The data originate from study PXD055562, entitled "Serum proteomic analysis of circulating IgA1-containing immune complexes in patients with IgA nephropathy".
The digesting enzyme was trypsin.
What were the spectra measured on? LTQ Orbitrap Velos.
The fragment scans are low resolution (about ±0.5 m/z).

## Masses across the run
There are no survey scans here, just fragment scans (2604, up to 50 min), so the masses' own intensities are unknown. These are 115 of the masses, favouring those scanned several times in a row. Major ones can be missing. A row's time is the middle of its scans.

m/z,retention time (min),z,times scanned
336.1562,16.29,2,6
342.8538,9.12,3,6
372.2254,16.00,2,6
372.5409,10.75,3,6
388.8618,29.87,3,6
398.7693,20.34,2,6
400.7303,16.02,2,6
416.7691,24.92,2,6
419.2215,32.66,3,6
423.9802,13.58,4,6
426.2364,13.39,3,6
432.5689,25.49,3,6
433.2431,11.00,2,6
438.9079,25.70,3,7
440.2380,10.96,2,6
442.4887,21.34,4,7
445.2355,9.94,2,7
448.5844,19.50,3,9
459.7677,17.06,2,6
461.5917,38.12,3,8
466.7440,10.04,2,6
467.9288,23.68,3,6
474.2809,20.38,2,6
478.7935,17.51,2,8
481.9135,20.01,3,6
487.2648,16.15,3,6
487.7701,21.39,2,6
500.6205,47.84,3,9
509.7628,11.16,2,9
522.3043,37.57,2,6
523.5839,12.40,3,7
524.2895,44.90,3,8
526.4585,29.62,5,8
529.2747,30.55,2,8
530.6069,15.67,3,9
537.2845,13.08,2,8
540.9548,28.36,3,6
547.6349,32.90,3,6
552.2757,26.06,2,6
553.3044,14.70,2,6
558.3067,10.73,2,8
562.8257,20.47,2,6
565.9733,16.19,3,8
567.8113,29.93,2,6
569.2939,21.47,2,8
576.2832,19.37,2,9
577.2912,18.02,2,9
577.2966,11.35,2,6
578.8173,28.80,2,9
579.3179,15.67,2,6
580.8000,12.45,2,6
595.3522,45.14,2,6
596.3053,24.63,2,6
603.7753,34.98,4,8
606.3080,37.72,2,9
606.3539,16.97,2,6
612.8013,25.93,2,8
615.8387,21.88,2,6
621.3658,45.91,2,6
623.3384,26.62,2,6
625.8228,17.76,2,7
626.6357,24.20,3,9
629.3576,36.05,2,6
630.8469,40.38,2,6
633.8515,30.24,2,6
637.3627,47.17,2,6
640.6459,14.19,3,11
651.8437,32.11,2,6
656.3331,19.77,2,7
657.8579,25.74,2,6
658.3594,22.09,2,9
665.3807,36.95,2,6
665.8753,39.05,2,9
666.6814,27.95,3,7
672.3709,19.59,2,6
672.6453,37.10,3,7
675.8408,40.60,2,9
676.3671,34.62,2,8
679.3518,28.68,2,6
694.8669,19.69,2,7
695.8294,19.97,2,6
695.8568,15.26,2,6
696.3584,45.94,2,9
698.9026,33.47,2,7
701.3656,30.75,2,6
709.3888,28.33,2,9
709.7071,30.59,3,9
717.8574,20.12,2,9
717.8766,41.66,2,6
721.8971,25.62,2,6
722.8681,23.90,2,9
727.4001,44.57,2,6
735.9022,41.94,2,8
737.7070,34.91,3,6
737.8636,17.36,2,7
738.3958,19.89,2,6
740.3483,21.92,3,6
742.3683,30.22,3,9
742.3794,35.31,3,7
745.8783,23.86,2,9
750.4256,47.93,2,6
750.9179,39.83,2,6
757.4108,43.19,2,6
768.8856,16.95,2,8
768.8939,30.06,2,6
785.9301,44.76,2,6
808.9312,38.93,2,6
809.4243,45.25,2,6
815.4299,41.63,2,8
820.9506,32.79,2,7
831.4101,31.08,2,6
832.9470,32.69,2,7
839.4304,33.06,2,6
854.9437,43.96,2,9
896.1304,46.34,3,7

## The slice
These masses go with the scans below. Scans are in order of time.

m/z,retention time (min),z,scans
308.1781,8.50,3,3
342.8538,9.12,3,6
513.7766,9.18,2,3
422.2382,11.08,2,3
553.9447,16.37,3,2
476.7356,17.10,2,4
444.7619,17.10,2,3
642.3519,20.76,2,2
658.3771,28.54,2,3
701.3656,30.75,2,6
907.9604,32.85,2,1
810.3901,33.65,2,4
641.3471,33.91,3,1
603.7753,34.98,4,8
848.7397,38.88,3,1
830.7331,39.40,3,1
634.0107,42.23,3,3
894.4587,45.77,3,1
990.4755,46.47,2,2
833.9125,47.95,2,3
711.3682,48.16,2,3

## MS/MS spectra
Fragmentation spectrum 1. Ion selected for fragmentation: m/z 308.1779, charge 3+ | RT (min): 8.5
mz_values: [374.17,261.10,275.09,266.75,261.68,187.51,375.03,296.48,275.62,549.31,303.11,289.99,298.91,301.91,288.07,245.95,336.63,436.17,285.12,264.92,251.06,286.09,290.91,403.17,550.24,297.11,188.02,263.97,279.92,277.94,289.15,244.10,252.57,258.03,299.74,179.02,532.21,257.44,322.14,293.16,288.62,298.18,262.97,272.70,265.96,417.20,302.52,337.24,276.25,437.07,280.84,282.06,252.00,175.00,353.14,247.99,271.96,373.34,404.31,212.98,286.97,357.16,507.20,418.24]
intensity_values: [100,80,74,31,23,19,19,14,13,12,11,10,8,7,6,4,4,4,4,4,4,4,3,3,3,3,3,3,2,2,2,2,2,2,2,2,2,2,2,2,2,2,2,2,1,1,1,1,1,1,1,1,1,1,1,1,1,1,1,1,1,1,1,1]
Assigned peaks: {"187.51": "y3++", "251.06": "b2", "275.09": "b5++", "285.12": "y2-H2O", "303.11": "y2", "336.63": "y6++", "374.17": "y3", "375.03": "y3 isotope", "436.17": "b4", "437.07": "b4 isotope", "549.31": "b5", "550.24": "b5 isotope"}
Suggested sequence: LHQGIAQR (prob. 0.98)

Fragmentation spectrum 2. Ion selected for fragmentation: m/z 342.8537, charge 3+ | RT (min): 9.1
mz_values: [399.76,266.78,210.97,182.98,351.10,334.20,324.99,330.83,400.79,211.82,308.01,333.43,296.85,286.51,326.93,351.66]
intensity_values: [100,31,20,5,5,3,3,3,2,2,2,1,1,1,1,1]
Assigned peaks: {"210.97": "b2-H2O", "266.78": "y7+++", "351.10": "y6++", "399.76": "y7++"}
Suggested sequence: EVPEEAKPK (prob. 0.90)

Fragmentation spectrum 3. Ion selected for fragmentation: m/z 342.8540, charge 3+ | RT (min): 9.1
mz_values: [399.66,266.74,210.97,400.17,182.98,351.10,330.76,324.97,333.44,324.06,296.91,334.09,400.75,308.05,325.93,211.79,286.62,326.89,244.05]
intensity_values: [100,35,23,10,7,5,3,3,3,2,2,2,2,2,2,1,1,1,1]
The same precursor as scan 2 and at about the same time. Shared peaks include that scan's y6++, y7++ and y7+++.
Assigned peaks: {"210.97": "b2-H2O", "266.74": "y7+++", "351.10": "y6++", "399.66": "y7++"}
Suggested sequence: EVPEEAKPK (prob. 0.99)

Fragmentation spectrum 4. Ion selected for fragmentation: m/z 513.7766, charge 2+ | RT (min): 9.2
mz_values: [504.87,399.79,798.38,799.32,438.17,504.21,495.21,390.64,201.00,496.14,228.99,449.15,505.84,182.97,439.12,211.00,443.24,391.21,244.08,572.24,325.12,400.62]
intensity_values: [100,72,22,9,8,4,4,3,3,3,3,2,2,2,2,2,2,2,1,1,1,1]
Assigned peaks: {"201.00": "a2", "211.00": "b2-H2O", "228.99": "b2", "244.08": "y2", "390.64": "y7-H2O++", "399.79": "y7++", "438.17": "b4-NH3", "439.12": "b4-NH3 isotope", "449.15": "y8++", "504.87": "precursor-H2O++", "798.38": "y7", "799.32": "y7 isotope"}
Suggested sequence: EVPEEAKPK (prob. 0.99)

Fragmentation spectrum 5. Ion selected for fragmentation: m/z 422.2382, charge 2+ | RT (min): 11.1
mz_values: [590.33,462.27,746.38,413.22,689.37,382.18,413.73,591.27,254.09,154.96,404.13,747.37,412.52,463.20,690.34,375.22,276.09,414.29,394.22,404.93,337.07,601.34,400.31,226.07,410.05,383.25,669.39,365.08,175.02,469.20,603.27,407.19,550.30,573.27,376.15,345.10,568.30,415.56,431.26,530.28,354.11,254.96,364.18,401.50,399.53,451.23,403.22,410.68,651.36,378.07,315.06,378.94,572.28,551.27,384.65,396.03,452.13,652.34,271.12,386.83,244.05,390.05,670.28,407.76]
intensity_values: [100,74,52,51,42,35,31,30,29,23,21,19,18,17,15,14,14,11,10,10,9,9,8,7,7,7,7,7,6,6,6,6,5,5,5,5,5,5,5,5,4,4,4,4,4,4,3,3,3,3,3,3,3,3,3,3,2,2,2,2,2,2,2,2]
Assigned peaks: {"154.96": "b2", "175.02": "y1", "226.07": "a3", "254.09": "b3", "276.09": "y2", "364.18": "b4-H2O", "375.22": "y3", "376.15": "y3 isotope", "382.18": "b4", "383.25": "b4 isotope", "413.22": "precursor-H2O++", "451.23": "b5-H2O", "462.27": "y4", "463.20": "y4 isotope", "469.20": "b5", "550.30": "b6-H2O", "568.30": "b6", "572.28": "y5-H2O", "573.27": "y5-NH3", "590.33": "y5", "591.27": "y5 isotope", "651.36": "b7-H2O", "669.39": "b7", "670.28": "b7 isotope", "689.37": "y6", "690.34": "y6 isotope", "746.38": "y7", "747.37": "y7 isotope"}
Suggested sequence: PGVQSVTR (prob. 0.99)

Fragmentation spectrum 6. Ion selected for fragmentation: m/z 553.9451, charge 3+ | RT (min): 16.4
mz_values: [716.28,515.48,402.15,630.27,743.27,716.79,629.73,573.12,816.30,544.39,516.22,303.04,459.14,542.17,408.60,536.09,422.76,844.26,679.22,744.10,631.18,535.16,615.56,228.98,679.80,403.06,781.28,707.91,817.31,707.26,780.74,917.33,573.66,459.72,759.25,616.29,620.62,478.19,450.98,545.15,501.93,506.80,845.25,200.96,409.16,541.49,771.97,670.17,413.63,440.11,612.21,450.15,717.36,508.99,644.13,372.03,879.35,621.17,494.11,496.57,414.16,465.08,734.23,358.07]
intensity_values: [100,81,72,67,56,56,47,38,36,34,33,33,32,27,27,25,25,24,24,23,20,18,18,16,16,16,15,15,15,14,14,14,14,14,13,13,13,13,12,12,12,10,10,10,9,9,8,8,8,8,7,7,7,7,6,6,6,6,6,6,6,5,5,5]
Assigned peaks: {"200.96": "a2", "228.98": "b2", "303.04": "y2", "372.03": "b7++", "402.15": "y3", "403.06": "y3 isotope", "408.60": "y7++", "413.63": "b8-H2O++", "414.16": "b4", "422.76": "b8++", "450.15": "y8-H2O++", "459.14": "y8++", "506.80": "b10-H2O++", "516.22": "b10++", "573.12": "b11++", "612.21": "y5-H2O", "629.73": "b12++", "630.27": "y5", "631.18": "y5 isotope", "644.13": "b6", "716.28": "y13++", "734.23": "b14-H2O++", "743.27": "b7 or b14++", "759.25": "y6", "771.97": "y14-H2O++", "781.28": "y14++", "816.30": "y7", "817.31": "y7 isotope", "844.26": "b8", "845.25": "b8 isotope", "917.33": "y8"}
Suggested sequence: VEGKDDVTGEDLVQR (prob. 0.99)

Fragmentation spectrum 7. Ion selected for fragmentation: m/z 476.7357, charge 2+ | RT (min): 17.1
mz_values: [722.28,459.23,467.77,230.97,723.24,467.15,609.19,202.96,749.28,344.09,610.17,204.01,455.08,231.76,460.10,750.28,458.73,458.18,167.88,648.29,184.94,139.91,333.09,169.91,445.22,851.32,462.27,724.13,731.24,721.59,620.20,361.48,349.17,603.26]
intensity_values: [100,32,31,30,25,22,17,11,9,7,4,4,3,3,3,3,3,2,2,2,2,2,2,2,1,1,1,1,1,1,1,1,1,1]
Assigned peaks: {"202.96": "a2", "204.01": "y2", "230.97": "b2", "333.09": "y3", "344.09": "b3", "455.08": "b4-H2O", "467.77": "precursor-H2O++", "609.19": "y5", "610.17": "y5 isotope", "620.20": "b5", "722.28": "y6", "723.24": "y6 isotope", "731.24": "b6-H2O", "749.28": "b6", "750.28": "b6 isotope"}
Suggested sequence: TELEFEGK (prob. 0.99)

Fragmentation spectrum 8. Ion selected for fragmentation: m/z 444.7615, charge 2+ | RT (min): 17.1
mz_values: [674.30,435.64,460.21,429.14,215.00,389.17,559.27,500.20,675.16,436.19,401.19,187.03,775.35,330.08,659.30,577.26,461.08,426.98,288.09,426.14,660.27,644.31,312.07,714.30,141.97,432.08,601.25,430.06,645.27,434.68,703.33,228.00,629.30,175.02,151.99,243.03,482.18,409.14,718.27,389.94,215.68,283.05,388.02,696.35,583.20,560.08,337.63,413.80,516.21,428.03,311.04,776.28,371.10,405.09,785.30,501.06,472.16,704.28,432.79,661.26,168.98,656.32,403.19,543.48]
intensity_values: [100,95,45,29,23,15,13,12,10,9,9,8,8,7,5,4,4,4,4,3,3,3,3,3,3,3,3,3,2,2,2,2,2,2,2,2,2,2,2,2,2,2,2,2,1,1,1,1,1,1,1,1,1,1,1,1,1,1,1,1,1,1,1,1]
Assigned peaks: {"187.03": "a2", "215.00": "b2", "288.09": "y2", "312.07": "b3-H2O", "330.08": "b3", "389.17": "y3", "401.19": "a4", "429.14": "b4", "430.06": "b4 isotope", "435.64": "precursor-H2O++", "460.21": "y4", "461.08": "y4 isotope", "500.20": "b5", "501.06": "b5 isotope", "559.27": "y5", "560.08": "y5 isotope", "601.25": "b6", "674.30": "y6", "675.16": "y6 isotope", "714.30": "b7", "775.35": "y7", "776.28": "y7 isotope"}
Suggested sequence: LTDVATLR (prob. 0.99)

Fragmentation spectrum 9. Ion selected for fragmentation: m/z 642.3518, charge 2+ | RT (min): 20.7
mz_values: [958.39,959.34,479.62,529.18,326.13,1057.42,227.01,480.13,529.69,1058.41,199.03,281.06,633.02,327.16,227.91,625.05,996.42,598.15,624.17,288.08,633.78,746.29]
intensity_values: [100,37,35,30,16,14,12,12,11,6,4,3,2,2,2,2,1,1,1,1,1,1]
Assigned peaks: {"199.03": "a2", "227.01": "b2", "288.08": "y2", "326.13": "b3", "479.62": "y8++", "529.18": "y9++", "633.02": "precursor-H2O++", "746.29": "y6", "958.39": "y8", "959.34": "y8 isotope", "996.42": "b9", "1057.42": "y9", "1058.41": "y9 isotope"}
Suggested sequence: IIVPDNNTELR (prob. 0.90)

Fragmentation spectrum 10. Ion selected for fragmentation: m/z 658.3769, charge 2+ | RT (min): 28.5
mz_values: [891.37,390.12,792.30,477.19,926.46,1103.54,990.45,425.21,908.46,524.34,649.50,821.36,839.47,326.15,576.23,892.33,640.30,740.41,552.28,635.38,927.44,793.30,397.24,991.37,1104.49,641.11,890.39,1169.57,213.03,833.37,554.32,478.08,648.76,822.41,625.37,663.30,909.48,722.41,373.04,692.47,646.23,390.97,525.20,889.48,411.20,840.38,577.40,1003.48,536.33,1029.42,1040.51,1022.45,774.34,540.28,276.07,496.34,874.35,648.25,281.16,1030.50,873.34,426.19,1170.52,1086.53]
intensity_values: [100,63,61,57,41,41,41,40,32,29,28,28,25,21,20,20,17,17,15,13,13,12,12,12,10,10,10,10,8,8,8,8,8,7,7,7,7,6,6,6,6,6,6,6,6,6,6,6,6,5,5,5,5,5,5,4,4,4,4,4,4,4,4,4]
Assigned peaks: {"213.03": "b2", "276.07": "y2", "326.15": "b3", "373.04": "y3-NH3", "390.12": "y3", "390.97": "y3 isotope", "397.24": "a4", "425.21": "b4", "426.19": "b4 isotope", "477.19": "y4", "478.08": "y4 isotope", "496.34": "a5", "524.34": "b5", "525.20": "b5 isotope", "552.28": "y10++", "576.23": "y5", "577.40": "y5 isotope", "625.37": "a6", "635.38": "b6-H2O", "646.23": "y6-NH3", "649.50": "precursor-H2O++", "663.30": "y6", "722.41": "b7-H2O", "740.41": "b7", "774.34": "y7-H2O", "792.30": "y7", "793.30": "y7 isotope", "821.36": "b8-H2O", "822.41": "b8-H2O isotope", "839.47": "b8", "840.38": "b8 isotope", "873.34": "y8-H2O", "874.35": "y8-NH3", "891.37": "y8", "892.33": "y8 isotope", "908.46": "b9-H2O", "926.46": "b9", "927.44": "b9 isotope", "990.45": "y9", "991.37": "y9 isotope", "1022.45": "b10-H2O", "1040.51": "b10", "1086.53": "y10-NH3", "1103.54": "y10", "1104.49": "y10 isotope", "1169.57": "b11", "1170.52": "b11 isotope"}
Suggested sequence: VLLVVESVSNEK (prob. 0.99)

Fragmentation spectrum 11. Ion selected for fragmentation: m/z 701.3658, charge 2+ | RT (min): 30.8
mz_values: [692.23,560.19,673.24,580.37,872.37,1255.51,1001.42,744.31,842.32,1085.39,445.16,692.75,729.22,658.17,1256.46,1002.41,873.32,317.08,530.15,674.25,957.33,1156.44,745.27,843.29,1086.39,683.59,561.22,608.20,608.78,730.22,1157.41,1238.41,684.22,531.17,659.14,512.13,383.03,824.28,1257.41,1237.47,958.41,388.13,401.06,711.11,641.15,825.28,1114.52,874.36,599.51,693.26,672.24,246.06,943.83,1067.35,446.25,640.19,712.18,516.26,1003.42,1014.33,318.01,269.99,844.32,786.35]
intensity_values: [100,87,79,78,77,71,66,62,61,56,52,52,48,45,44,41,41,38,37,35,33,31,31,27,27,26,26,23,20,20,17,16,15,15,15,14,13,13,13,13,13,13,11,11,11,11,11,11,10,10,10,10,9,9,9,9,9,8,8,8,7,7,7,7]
Assigned peaks: {"246.06": "y2", "269.99": "b3-H2O", "317.08": "y3", "383.03": "b4-H2O", "388.13": "y4", "401.06": "b4", "445.16": "y5", "446.25": "y5 isotope", "512.13": "b5-H2O", "530.15": "b5", "531.17": "b5 isotope", "560.19": "y6", "561.22": "y6 isotope", "608.20": "y12++", "640.19": "b6-H2O", "641.15": "b6-NH3", "658.17": "b6", "659.14": "b6 isotope", "673.24": "y7", "674.25": "y7 isotope", "692.23": "precursor-H2O++", "729.22": "b7", "730.22": "b7 isotope", "744.31": "y8", "745.27": "y8 isotope", "824.28": "b8-H2O", "842.32": "b8", "843.29": "b8 isotope", "872.37": "y9", "873.32": "y9 isotope", "957.33": "b9", "958.41": "b9 isotope", "1001.42": "y10", "1002.41": "y10 isotope", "1014.33": "b10", "1067.35": "b11-H2O", "1085.39": "b11", "1086.39": "b11 isotope", "1114.52": "y11", "1156.44": "b12", "1157.41": "b12 isotope", "1237.47": "b13-H2O", "1238.41": "b13-NH3", "1255.51": "b13", "1256.46": "b13 isotope"}
Suggested sequence: ADTLEQAIDGAAVK (prob. 0.99)

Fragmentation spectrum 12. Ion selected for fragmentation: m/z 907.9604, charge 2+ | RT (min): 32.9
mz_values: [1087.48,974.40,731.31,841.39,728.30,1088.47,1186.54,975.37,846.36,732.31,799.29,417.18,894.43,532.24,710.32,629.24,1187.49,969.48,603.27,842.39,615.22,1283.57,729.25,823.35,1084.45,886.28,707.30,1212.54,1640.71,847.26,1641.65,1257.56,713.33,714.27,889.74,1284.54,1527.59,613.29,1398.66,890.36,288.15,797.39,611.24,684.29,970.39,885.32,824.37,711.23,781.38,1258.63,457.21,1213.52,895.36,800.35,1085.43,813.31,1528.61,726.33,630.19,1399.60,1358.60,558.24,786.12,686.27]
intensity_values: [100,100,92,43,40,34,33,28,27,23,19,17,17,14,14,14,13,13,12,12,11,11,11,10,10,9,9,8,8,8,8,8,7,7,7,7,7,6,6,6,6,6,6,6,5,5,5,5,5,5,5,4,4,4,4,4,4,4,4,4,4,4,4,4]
Assigned peaks: {"288.15": "y2", "417.18": "y3", "457.21": "b4", "532.24": "y4", "558.24": "b5", "603.27": "y5", "611.24": "b6-H2O", "629.24": "b6", "630.19": "b6 isotope", "710.32": "b7-H2O", "711.23": "b7-H2O isotope", "713.33": "y6-H2O", "728.30": "b7", "729.25": "b7 isotope", "731.31": "y6", "732.31": "y6 isotope", "823.35": "b8-H2O", "824.37": "b8-H2O isotope", "841.39": "b8", "842.39": "b8 isotope", "846.36": "y7", "847.26": "y7 isotope", "885.32": "y8-H2O", "886.28": "y8-NH3", "894.43": "b9-H2O", "895.36": "b9-H2O isotope", "969.48": "b10", "970.39": "b10 isotope", "974.40": "y9", "975.37": "y9 isotope", "1084.45": "b11", "1085.43": "b11 isotope", "1087.48": "y10", "1088.47": "y10 isotope", "1186.54": "y11", "1187.49": "y11 isotope", "1212.54": "b12", "1213.52": "b12 isotope", "1257.56": "y12", "1258.63": "y12 isotope", "1283.57": "b13", "1284.54": "b13 isotope", "1358.60": "y13", "1398.66": "b14", "1399.60": "b14 isotope", "1527.59": "b15", "1528.61": "b15 isotope", "1640.71": "b16", "1641.65": "b16 isotope"}
Suggested sequence: LLDDTAVLAGDQADELR (prob. 0.99)

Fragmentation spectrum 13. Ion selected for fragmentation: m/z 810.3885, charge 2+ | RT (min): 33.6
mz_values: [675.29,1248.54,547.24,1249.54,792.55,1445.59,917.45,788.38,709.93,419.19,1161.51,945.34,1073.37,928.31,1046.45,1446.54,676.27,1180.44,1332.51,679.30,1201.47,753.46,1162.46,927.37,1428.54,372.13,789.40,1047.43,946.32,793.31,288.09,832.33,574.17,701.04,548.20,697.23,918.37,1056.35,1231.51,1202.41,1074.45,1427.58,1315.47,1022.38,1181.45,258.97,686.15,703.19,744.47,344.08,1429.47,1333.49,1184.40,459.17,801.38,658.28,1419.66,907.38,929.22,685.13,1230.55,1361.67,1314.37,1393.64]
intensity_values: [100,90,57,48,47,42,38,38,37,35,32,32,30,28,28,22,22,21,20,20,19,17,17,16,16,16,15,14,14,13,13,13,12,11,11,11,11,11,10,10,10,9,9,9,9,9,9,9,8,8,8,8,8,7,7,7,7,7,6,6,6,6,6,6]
Assigned peaks: {"258.97": "b3", "288.09": "y2", "344.08": "a4", "372.13": "b4", "419.19": "y3", "459.17": "b5", "547.24": "y4", "548.20": "y4 isotope", "574.17": "b6", "658.28": "y5-NH3", "675.29": "y5", "676.27": "y5 isotope", "685.13": "b7-H2O", "686.15": "b7-NH3", "703.19": "b7", "709.93": "y12++", "744.47": "y13-H2O++", "753.46": "y13++", "788.38": "y6", "789.40": "y6 isotope", "801.38": "precursor-H2O++", "832.33": "b8", "917.45": "y7", "918.37": "y7 isotope", "927.37": "b9-H2O", "928.31": "b9-NH3", "929.22": "b9-NH3 isotope", "945.34": "b9", "946.32": "b9 isotope", "1046.45": "y8", "1047.43": "y8 isotope", "1056.35": "b10-NH3", "1073.37": "b10", "1074.45": "b10 isotope", "1161.51": "y9", "1162.46": "y9 isotope", "1184.40": "b11-NH3", "1201.47": "b11", "1202.41": "b11 isotope", "1230.55": "y10-H2O", "1231.51": "y10-NH3", "1248.54": "y10", "1249.54": "y10 isotope", "1314.37": "b12-H2O", "1315.47": "b12-NH3", "1332.51": "b12", "1333.49": "b12 isotope", "1361.67": "y11", "1427.58": "b13-H2O", "1428.54": "b13-NH3", "1429.47": "b13-NH3 isotope", "1445.59": "b13", "1446.54": "b13 isotope"}
Suggested sequence: NSGLSDEEIQQMIR (prob. 0.99)

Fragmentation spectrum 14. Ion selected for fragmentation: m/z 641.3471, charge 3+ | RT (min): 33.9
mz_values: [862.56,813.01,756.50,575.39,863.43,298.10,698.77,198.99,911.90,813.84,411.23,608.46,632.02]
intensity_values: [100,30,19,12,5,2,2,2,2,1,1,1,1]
Assigned peaks: {"198.99": "b2", "298.10": "b3", "411.23": "b4", "575.39": "y5", "698.77": "y12++", "756.50": "y13++", "813.01": "y14++", "862.56": "y15++"}
Suggested sequence: VVVLDENDNVLHSELVK (prob. 0.90)

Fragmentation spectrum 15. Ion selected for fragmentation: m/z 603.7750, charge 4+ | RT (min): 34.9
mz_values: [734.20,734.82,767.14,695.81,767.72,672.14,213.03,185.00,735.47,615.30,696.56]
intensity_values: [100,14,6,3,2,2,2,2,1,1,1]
Assigned peaks: none made
Suggested sequence: IQDGEYAKMFISEGATGYPSM(+15.99)T (prob. 0.30); alternatively IQDGEYAKM(+15.99)FISEGATGYPSMT (prob. 0.20); alternatively IQDGEYAKMFISEGATGYP(+15.99)SMT (prob. 0.05)

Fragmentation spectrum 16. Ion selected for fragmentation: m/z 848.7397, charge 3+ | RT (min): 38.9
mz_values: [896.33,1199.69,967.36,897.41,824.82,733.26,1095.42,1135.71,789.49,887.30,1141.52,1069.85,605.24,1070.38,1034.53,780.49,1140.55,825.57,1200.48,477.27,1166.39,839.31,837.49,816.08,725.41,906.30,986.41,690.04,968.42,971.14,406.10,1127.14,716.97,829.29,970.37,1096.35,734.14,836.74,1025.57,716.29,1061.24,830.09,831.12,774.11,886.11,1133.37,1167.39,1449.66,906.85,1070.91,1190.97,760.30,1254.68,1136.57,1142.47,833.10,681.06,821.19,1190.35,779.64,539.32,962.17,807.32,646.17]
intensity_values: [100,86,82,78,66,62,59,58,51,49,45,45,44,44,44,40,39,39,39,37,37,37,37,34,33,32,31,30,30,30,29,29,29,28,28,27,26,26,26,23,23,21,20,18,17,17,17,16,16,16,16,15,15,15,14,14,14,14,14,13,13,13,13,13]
Assigned peaks: {"406.10": "y3", "477.27": "y4", "605.24": "y5", "646.17": "b6", "690.04": "b12++", "716.29": "y6-NH3 or b13-H2O++", "725.41": "b13++", "733.26": "y6", "734.14": "y6 isotope", "779.64": "y13++", "789.49": "b14++", "824.82": "b15++", "829.29": "y14++", "886.11": "y15++", "887.30": "b8", "896.33": "y7", "906.30": "b16++", "967.36": "y8", "970.37": "b17++", "986.41": "b9", "1025.57": "b18-H2O++", "1034.53": "b18++", "1069.85": "b19++", "1095.42": "y9", "1096.35": "y9 isotope", "1135.71": "b20++", "1166.39": "y10", "1167.39": "y10 isotope", "1190.97": "b21-NH3++ or b21-H2O++", "1199.69": "b21++", "1449.66": "b13"}
Suggested sequence: SKEEATQIVDNYAQAYQQAMQK (prob. 0.99)

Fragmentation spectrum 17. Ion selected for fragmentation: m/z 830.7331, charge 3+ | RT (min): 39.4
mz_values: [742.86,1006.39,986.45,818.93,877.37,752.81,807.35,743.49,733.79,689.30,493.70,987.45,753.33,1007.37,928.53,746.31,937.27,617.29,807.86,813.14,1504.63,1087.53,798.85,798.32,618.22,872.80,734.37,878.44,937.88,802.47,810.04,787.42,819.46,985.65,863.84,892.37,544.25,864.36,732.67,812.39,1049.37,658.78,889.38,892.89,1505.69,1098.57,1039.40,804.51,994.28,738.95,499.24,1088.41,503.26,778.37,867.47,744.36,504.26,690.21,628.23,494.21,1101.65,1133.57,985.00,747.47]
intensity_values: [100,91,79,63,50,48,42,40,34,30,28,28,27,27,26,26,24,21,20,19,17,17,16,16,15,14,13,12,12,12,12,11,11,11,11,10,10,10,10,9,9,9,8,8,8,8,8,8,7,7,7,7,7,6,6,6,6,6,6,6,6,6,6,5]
Assigned peaks: {"493.70": "y9++", "503.26": "y4", "544.25": "y10++", "617.29": "b5", "618.22": "y5", "658.78": "y12++", "689.30": "y6", "690.21": "y6 isotope", "733.79": "y14-H2O++", "742.86": "y14++", "746.31": "b6", "747.47": "b6 isotope", "752.81": "b13++", "798.32": "y15-H2O++", "802.47": "y7", "807.35": "y15++", "863.84": "y16-H2O++", "872.80": "y16++", "877.37": "b7", "878.44": "b7 isotope", "889.38": "y8", "892.37": "b16-H2O++", "937.88": "y17++", "985.00": "y18-H2O++", "985.65": "b18-H2O++ or y18-NH3++", "986.45": "y9", "987.45": "y9 isotope", "1006.39": "b8", "1007.37": "b8 isotope", "1087.53": "y10", "1088.41": "y10 isotope", "1098.57": "y20-H2O++", "1101.65": "b20++", "1504.63": "b13", "1505.69": "b13 isotope"}
Suggested sequence: FEVQLEMEPATQTPSIADDVNR (prob. 0.99)

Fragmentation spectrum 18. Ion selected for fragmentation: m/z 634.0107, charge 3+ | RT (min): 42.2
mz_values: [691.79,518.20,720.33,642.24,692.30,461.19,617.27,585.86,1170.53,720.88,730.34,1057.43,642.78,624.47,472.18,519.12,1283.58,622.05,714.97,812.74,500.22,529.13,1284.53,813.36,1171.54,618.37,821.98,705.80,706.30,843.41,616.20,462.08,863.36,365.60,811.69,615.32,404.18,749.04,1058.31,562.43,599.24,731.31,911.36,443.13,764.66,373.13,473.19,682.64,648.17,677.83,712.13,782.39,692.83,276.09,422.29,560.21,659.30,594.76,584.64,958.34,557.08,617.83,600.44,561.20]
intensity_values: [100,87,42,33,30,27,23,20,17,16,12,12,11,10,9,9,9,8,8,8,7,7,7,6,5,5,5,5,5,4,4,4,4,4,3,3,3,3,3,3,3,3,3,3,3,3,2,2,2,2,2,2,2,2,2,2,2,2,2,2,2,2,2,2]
Assigned peaks: {"276.09": "y2", "373.13": "b4", "404.18": "y3", "443.13": "y4-H2O", "461.19": "y4", "462.08": "y4 isotope", "472.18": "b5", "473.19": "b5 isotope", "500.22": "y5-H2O", "518.20": "y5", "519.12": "y5 isotope", "585.86": "b12++", "616.20": "b7", "617.27": "y6", "642.24": "b13++", "691.79": "b14++", "705.80": "y14-H2O++", "714.97": "y14++", "720.33": "b15++", "730.34": "y7", "731.31": "y7 isotope", "749.04": "b16++", "821.98": "y16++", "863.36": "b18++", "958.34": "b10", "1057.43": "b11 or y10", "1170.53": "b12", "1283.58": "b13"}
Suggested sequence: SGIDVGSINDVILVGGQTR (prob. 0.99)

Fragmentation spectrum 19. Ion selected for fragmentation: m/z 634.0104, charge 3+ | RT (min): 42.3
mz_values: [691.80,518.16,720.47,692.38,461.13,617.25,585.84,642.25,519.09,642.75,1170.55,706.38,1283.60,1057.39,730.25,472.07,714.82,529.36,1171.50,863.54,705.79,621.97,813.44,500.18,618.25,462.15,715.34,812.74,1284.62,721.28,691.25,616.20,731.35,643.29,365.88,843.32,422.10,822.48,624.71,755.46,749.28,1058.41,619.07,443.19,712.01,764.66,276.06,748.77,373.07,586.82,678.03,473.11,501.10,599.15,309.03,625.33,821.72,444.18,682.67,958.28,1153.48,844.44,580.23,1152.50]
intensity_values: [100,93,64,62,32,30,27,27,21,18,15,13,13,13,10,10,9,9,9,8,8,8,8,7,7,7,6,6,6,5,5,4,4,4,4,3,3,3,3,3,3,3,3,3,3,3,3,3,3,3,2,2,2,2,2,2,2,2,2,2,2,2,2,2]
Same precursor as scan 18 and at about the same time. Shared peaks include that scan's b16++, b18++, y2, y4, y5, y6, y7 and y14++.
Assigned peaks: {"276.06": "y2", "373.07": "b4", "443.19": "y4-H2O", "461.13": "y4", "462.15": "y4 isotope", "472.07": "b5", "473.11": "b5 isotope", "500.18": "y5-H2O", "518.16": "y5", "519.09": "y5 isotope", "529.36": "y10++ or b11++", "585.84": "b12++", "616.20": "b7", "617.25": "y6", "618.25": "y6 isotope", "642.25": "b13++", "691.80": "b14++", "705.79": "y14-H2O++", "714.82": "y14++", "720.47": "b15++", "730.25": "y7", "731.35": "y7 isotope", "748.77": "b16++", "863.54": "b18++", "958.28": "b10", "1057.39": "b11", "1058.41": "b11 isotope", "1152.50": "b12-H2O", "1170.55": "b12", "1283.60": "b13"}
Suggested sequence: SGIDVGSINDVILVGGQTR (prob. 0.99)

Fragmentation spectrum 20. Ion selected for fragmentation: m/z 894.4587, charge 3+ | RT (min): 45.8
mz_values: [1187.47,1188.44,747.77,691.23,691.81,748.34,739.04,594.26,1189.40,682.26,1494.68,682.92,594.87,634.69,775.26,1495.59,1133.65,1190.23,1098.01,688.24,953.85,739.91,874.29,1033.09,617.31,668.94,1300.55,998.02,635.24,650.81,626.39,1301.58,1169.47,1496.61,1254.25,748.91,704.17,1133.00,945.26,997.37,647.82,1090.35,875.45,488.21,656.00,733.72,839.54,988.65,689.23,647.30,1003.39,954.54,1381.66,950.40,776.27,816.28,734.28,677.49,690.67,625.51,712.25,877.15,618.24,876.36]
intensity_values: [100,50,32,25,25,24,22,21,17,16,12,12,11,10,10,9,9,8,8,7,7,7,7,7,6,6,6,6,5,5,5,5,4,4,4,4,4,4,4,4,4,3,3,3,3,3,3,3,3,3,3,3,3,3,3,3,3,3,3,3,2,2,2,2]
Assigned peaks: {"488.21": "y4", "594.26": "y11++", "617.31": "y5", "618.24": "y5 isotope", "634.69": "b12++", "650.81": "y12++", "682.26": "b13-H2O++", "688.24": "y6", "689.23": "y6 isotope", "691.23": "b13++", "739.04": "b14-H2O++", "747.77": "b14++", "775.26": "y7", "776.27": "y7 isotope", "874.29": "y8", "875.45": "y8 isotope", "953.85": "b18++", "997.37": "b19++", "1003.39": "y9", "1033.09": "b20++", "1090.35": "y10", "1133.00": "b22++", "1169.47": "y11-H2O", "1187.47": "y11", "1188.44": "y11 isotope", "1254.25": "b24++", "1300.55": "y12", "1301.58": "y12 isotope", "1381.66": "b13", "1494.68": "b14", "1495.59": "b14 isotope"}
Suggested sequence: IAMHVAASNPEFLLPSEVSAEAIER (prob. 0.99)

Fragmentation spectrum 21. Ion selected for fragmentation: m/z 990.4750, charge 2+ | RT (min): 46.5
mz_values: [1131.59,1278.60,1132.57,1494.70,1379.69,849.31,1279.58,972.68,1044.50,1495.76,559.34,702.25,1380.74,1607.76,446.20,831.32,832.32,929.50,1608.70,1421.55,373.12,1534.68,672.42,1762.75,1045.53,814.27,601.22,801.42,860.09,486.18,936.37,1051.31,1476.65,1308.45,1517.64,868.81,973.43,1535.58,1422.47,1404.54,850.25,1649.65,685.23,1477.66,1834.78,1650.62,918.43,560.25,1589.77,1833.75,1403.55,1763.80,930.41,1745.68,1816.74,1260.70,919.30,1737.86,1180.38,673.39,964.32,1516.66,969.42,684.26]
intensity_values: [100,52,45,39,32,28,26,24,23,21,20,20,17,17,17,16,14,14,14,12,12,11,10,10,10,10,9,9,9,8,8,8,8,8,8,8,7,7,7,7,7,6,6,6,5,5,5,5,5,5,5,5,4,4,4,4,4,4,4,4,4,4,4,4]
Assigned peaks: {"373.12": "b3", "446.20": "y4", "486.18": "b4", "559.34": "y5", "560.25": "y5 isotope", "601.22": "b5", "672.42": "y6", "673.39": "y6 isotope", "684.26": "b6-H2O", "685.23": "b6-NH3", "702.25": "b6", "801.42": "y7", "831.32": "b7-H2O", "849.31": "b7", "850.25": "b7 isotope", "860.09": "y15-H2O++", "868.81": "y15++", "918.43": "b8-H2O", "929.50": "y8", "930.41": "y8 isotope", "936.37": "b8", "1044.50": "y9", "1045.53": "y9 isotope", "1051.31": "b9", "1131.59": "y10", "1132.57": "y10 isotope", "1260.70": "y11-H2O", "1278.60": "y11", "1279.58": "y11 isotope", "1308.45": "b11", "1379.69": "y12", "1380.74": "y12 isotope", "1403.55": "b12-H2O", "1404.54": "b12-NH3", "1421.55": "b12", "1422.47": "b12 isotope", "1476.65": "y13-H2O", "1494.70": "y13", "1495.76": "y13 isotope", "1516.66": "b13-H2O", "1517.64": "b13-NH3", "1534.68": "b13", "1535.58": "b13 isotope", "1589.77": "y14-H2O", "1607.76": "y14", "1608.70": "y14 isotope", "1649.65": "b14", "1650.62": "b14 isotope", "1745.68": "b15-NH3", "1762.75": "b15", "1763.80": "b15 isotope", "1816.74": "b16-NH3", "1833.75": "b16", "1834.78": "b16 isotope"}
Suggested sequence: NEELDTFSDQEILDLAK (prob. 0.99)

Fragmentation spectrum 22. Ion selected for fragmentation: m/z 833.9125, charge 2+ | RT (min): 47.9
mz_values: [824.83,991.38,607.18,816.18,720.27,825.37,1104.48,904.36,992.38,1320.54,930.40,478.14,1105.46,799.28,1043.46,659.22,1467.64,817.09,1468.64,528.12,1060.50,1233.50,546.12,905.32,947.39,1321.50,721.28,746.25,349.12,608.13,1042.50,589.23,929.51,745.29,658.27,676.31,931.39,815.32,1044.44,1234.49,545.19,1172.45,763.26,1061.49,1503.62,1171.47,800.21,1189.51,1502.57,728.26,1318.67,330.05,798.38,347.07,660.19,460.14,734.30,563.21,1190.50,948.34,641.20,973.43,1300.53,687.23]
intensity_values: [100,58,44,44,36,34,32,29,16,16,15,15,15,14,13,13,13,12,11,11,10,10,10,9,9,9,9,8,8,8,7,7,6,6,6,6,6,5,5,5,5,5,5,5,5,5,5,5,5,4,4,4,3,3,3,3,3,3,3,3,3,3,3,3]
Assigned peaks: {"330.05": "b3-NH3", "347.07": "b3", "349.12": "y3", "460.14": "y4-H2O", "478.14": "y4", "545.19": "b5-H2O", "546.12": "b5-NH3", "563.21": "b5", "589.23": "y5-H2O", "607.18": "y5", "608.13": "y5 isotope", "658.27": "b6-H2O", "659.22": "b6-NH3", "660.19": "b6-NH3 isotope", "676.31": "b6", "720.27": "y6", "721.28": "y6 isotope", "734.30": "y13++", "745.29": "b7-H2O", "746.25": "b7-NH3", "763.26": "b7", "815.32": "y7-H2O", "824.83": "precursor-H2O++", "904.36": "y8", "905.32": "y8 isotope", "929.51": "b9-H2O", "930.40": "b9-NH3", "931.39": "b9-NH3 isotope", "947.39": "b9", "948.34": "b9 isotope", "973.43": "y9-H2O", "991.38": "y9", "992.38": "y9 isotope", "1042.50": "b10-H2O", "1043.46": "b10-NH3", "1044.44": "b10-NH3 isotope", "1060.50": "b10", "1061.49": "b10 isotope", "1104.48": "y10", "1105.46": "y10 isotope", "1171.47": "b11-H2O", "1172.45": "b11-NH3", "1189.51": "b11", "1190.50": "b11 isotope", "1233.50": "y11", "1234.49": "y11 isotope", "1300.53": "b12-H2O", "1318.67": "b12", "1320.54": "y12", "1321.50": "y12 isotope", "1467.64": "y13", "1468.64": "y13 isotope", "1502.57": "b14-H2O", "1503.62": "b14-NH3"}
Suggested sequence: QAFSELSALIEESDK (prob. 0.99)

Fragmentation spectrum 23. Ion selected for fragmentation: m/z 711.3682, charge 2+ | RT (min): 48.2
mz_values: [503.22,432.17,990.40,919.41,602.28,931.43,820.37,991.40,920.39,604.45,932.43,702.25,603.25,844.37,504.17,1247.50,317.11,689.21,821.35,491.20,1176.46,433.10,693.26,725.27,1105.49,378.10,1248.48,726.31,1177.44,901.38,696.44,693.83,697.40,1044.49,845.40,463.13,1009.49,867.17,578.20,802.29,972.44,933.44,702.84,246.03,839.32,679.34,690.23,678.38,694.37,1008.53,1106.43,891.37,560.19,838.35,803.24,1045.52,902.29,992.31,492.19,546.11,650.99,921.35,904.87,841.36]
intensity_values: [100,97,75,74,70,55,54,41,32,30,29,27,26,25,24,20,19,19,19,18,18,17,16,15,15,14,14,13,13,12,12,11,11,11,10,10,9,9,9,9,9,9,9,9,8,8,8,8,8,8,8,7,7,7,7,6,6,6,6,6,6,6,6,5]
Assigned peaks: {"246.03": "y2", "317.11": "y3", "378.10": "b3", "432.17": "y4", "433.10": "y4 isotope", "463.13": "a4", "491.20": "b4", "492.19": "b4 isotope", "503.22": "y5", "504.17": "y5 isotope", "560.19": "b5-H2O", "578.20": "b5", "602.28": "y6", "603.25": "y6 isotope", "604.45": "y11++", "689.21": "b6-H2O", "690.23": "b6-H2O isotope", "702.25": "precursor-H2O++", "802.29": "b7-H2O", "820.37": "b7", "821.35": "b7 isotope", "844.37": "y8", "845.40": "y8 isotope", "891.37": "a8", "901.38": "b8-H2O", "902.29": "b8-H2O isotope", "919.41": "b8", "920.39": "b8 isotope", "931.43": "y9", "932.43": "y9 isotope", "972.44": "b9-H2O", "990.40": "b9", "991.40": "b9 isotope", "1044.49": "y10", "1045.52": "y10 isotope", "1105.49": "b10", "1106.43": "b10 isotope", "1176.46": "b11", "1177.44": "b11 isotope", "1247.50": "b12", "1248.48": "b12 isotope"}
Suggested sequence: VDYLSELVADAAR (prob. 0.99)

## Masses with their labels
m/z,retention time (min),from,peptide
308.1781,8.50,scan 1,LHQGIAQR
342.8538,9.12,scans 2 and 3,EVPEEAKPK
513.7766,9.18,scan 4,EVPEEAKPK
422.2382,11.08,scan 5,PGVQSVTR
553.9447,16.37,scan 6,VEGKDDVTGEDLVQR
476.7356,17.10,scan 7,TELEFEGK
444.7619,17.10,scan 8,LTDVATLR
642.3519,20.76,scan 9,IIVPDNNTELR
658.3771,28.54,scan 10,VLLVVESVSNEK
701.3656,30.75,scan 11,ADTLEQAIDGAAVK
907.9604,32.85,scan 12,LLDDTAVLAGDQADELR
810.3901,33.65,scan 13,NSGLSDEEIQQMIR
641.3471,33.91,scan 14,VVVLDENDNVLHSELVK
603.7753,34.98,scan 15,IQDGEYAKMFISEGATGYPSM(+15.99)T (only a guess)
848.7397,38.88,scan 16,SKEEATQIVDNYAQAYQQAMQK
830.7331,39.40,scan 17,FEVQLEMEPATQTPSIADDVNR
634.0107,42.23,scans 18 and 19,SGIDVGSINDVILVGGQTR
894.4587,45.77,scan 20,IAMHVAASNPEFLLPSEVSAEAIER
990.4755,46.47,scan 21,NEELDTFSDQEILDLAK
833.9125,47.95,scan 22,QAFSELSALIEESDK
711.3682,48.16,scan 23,VDYLSELVADAAR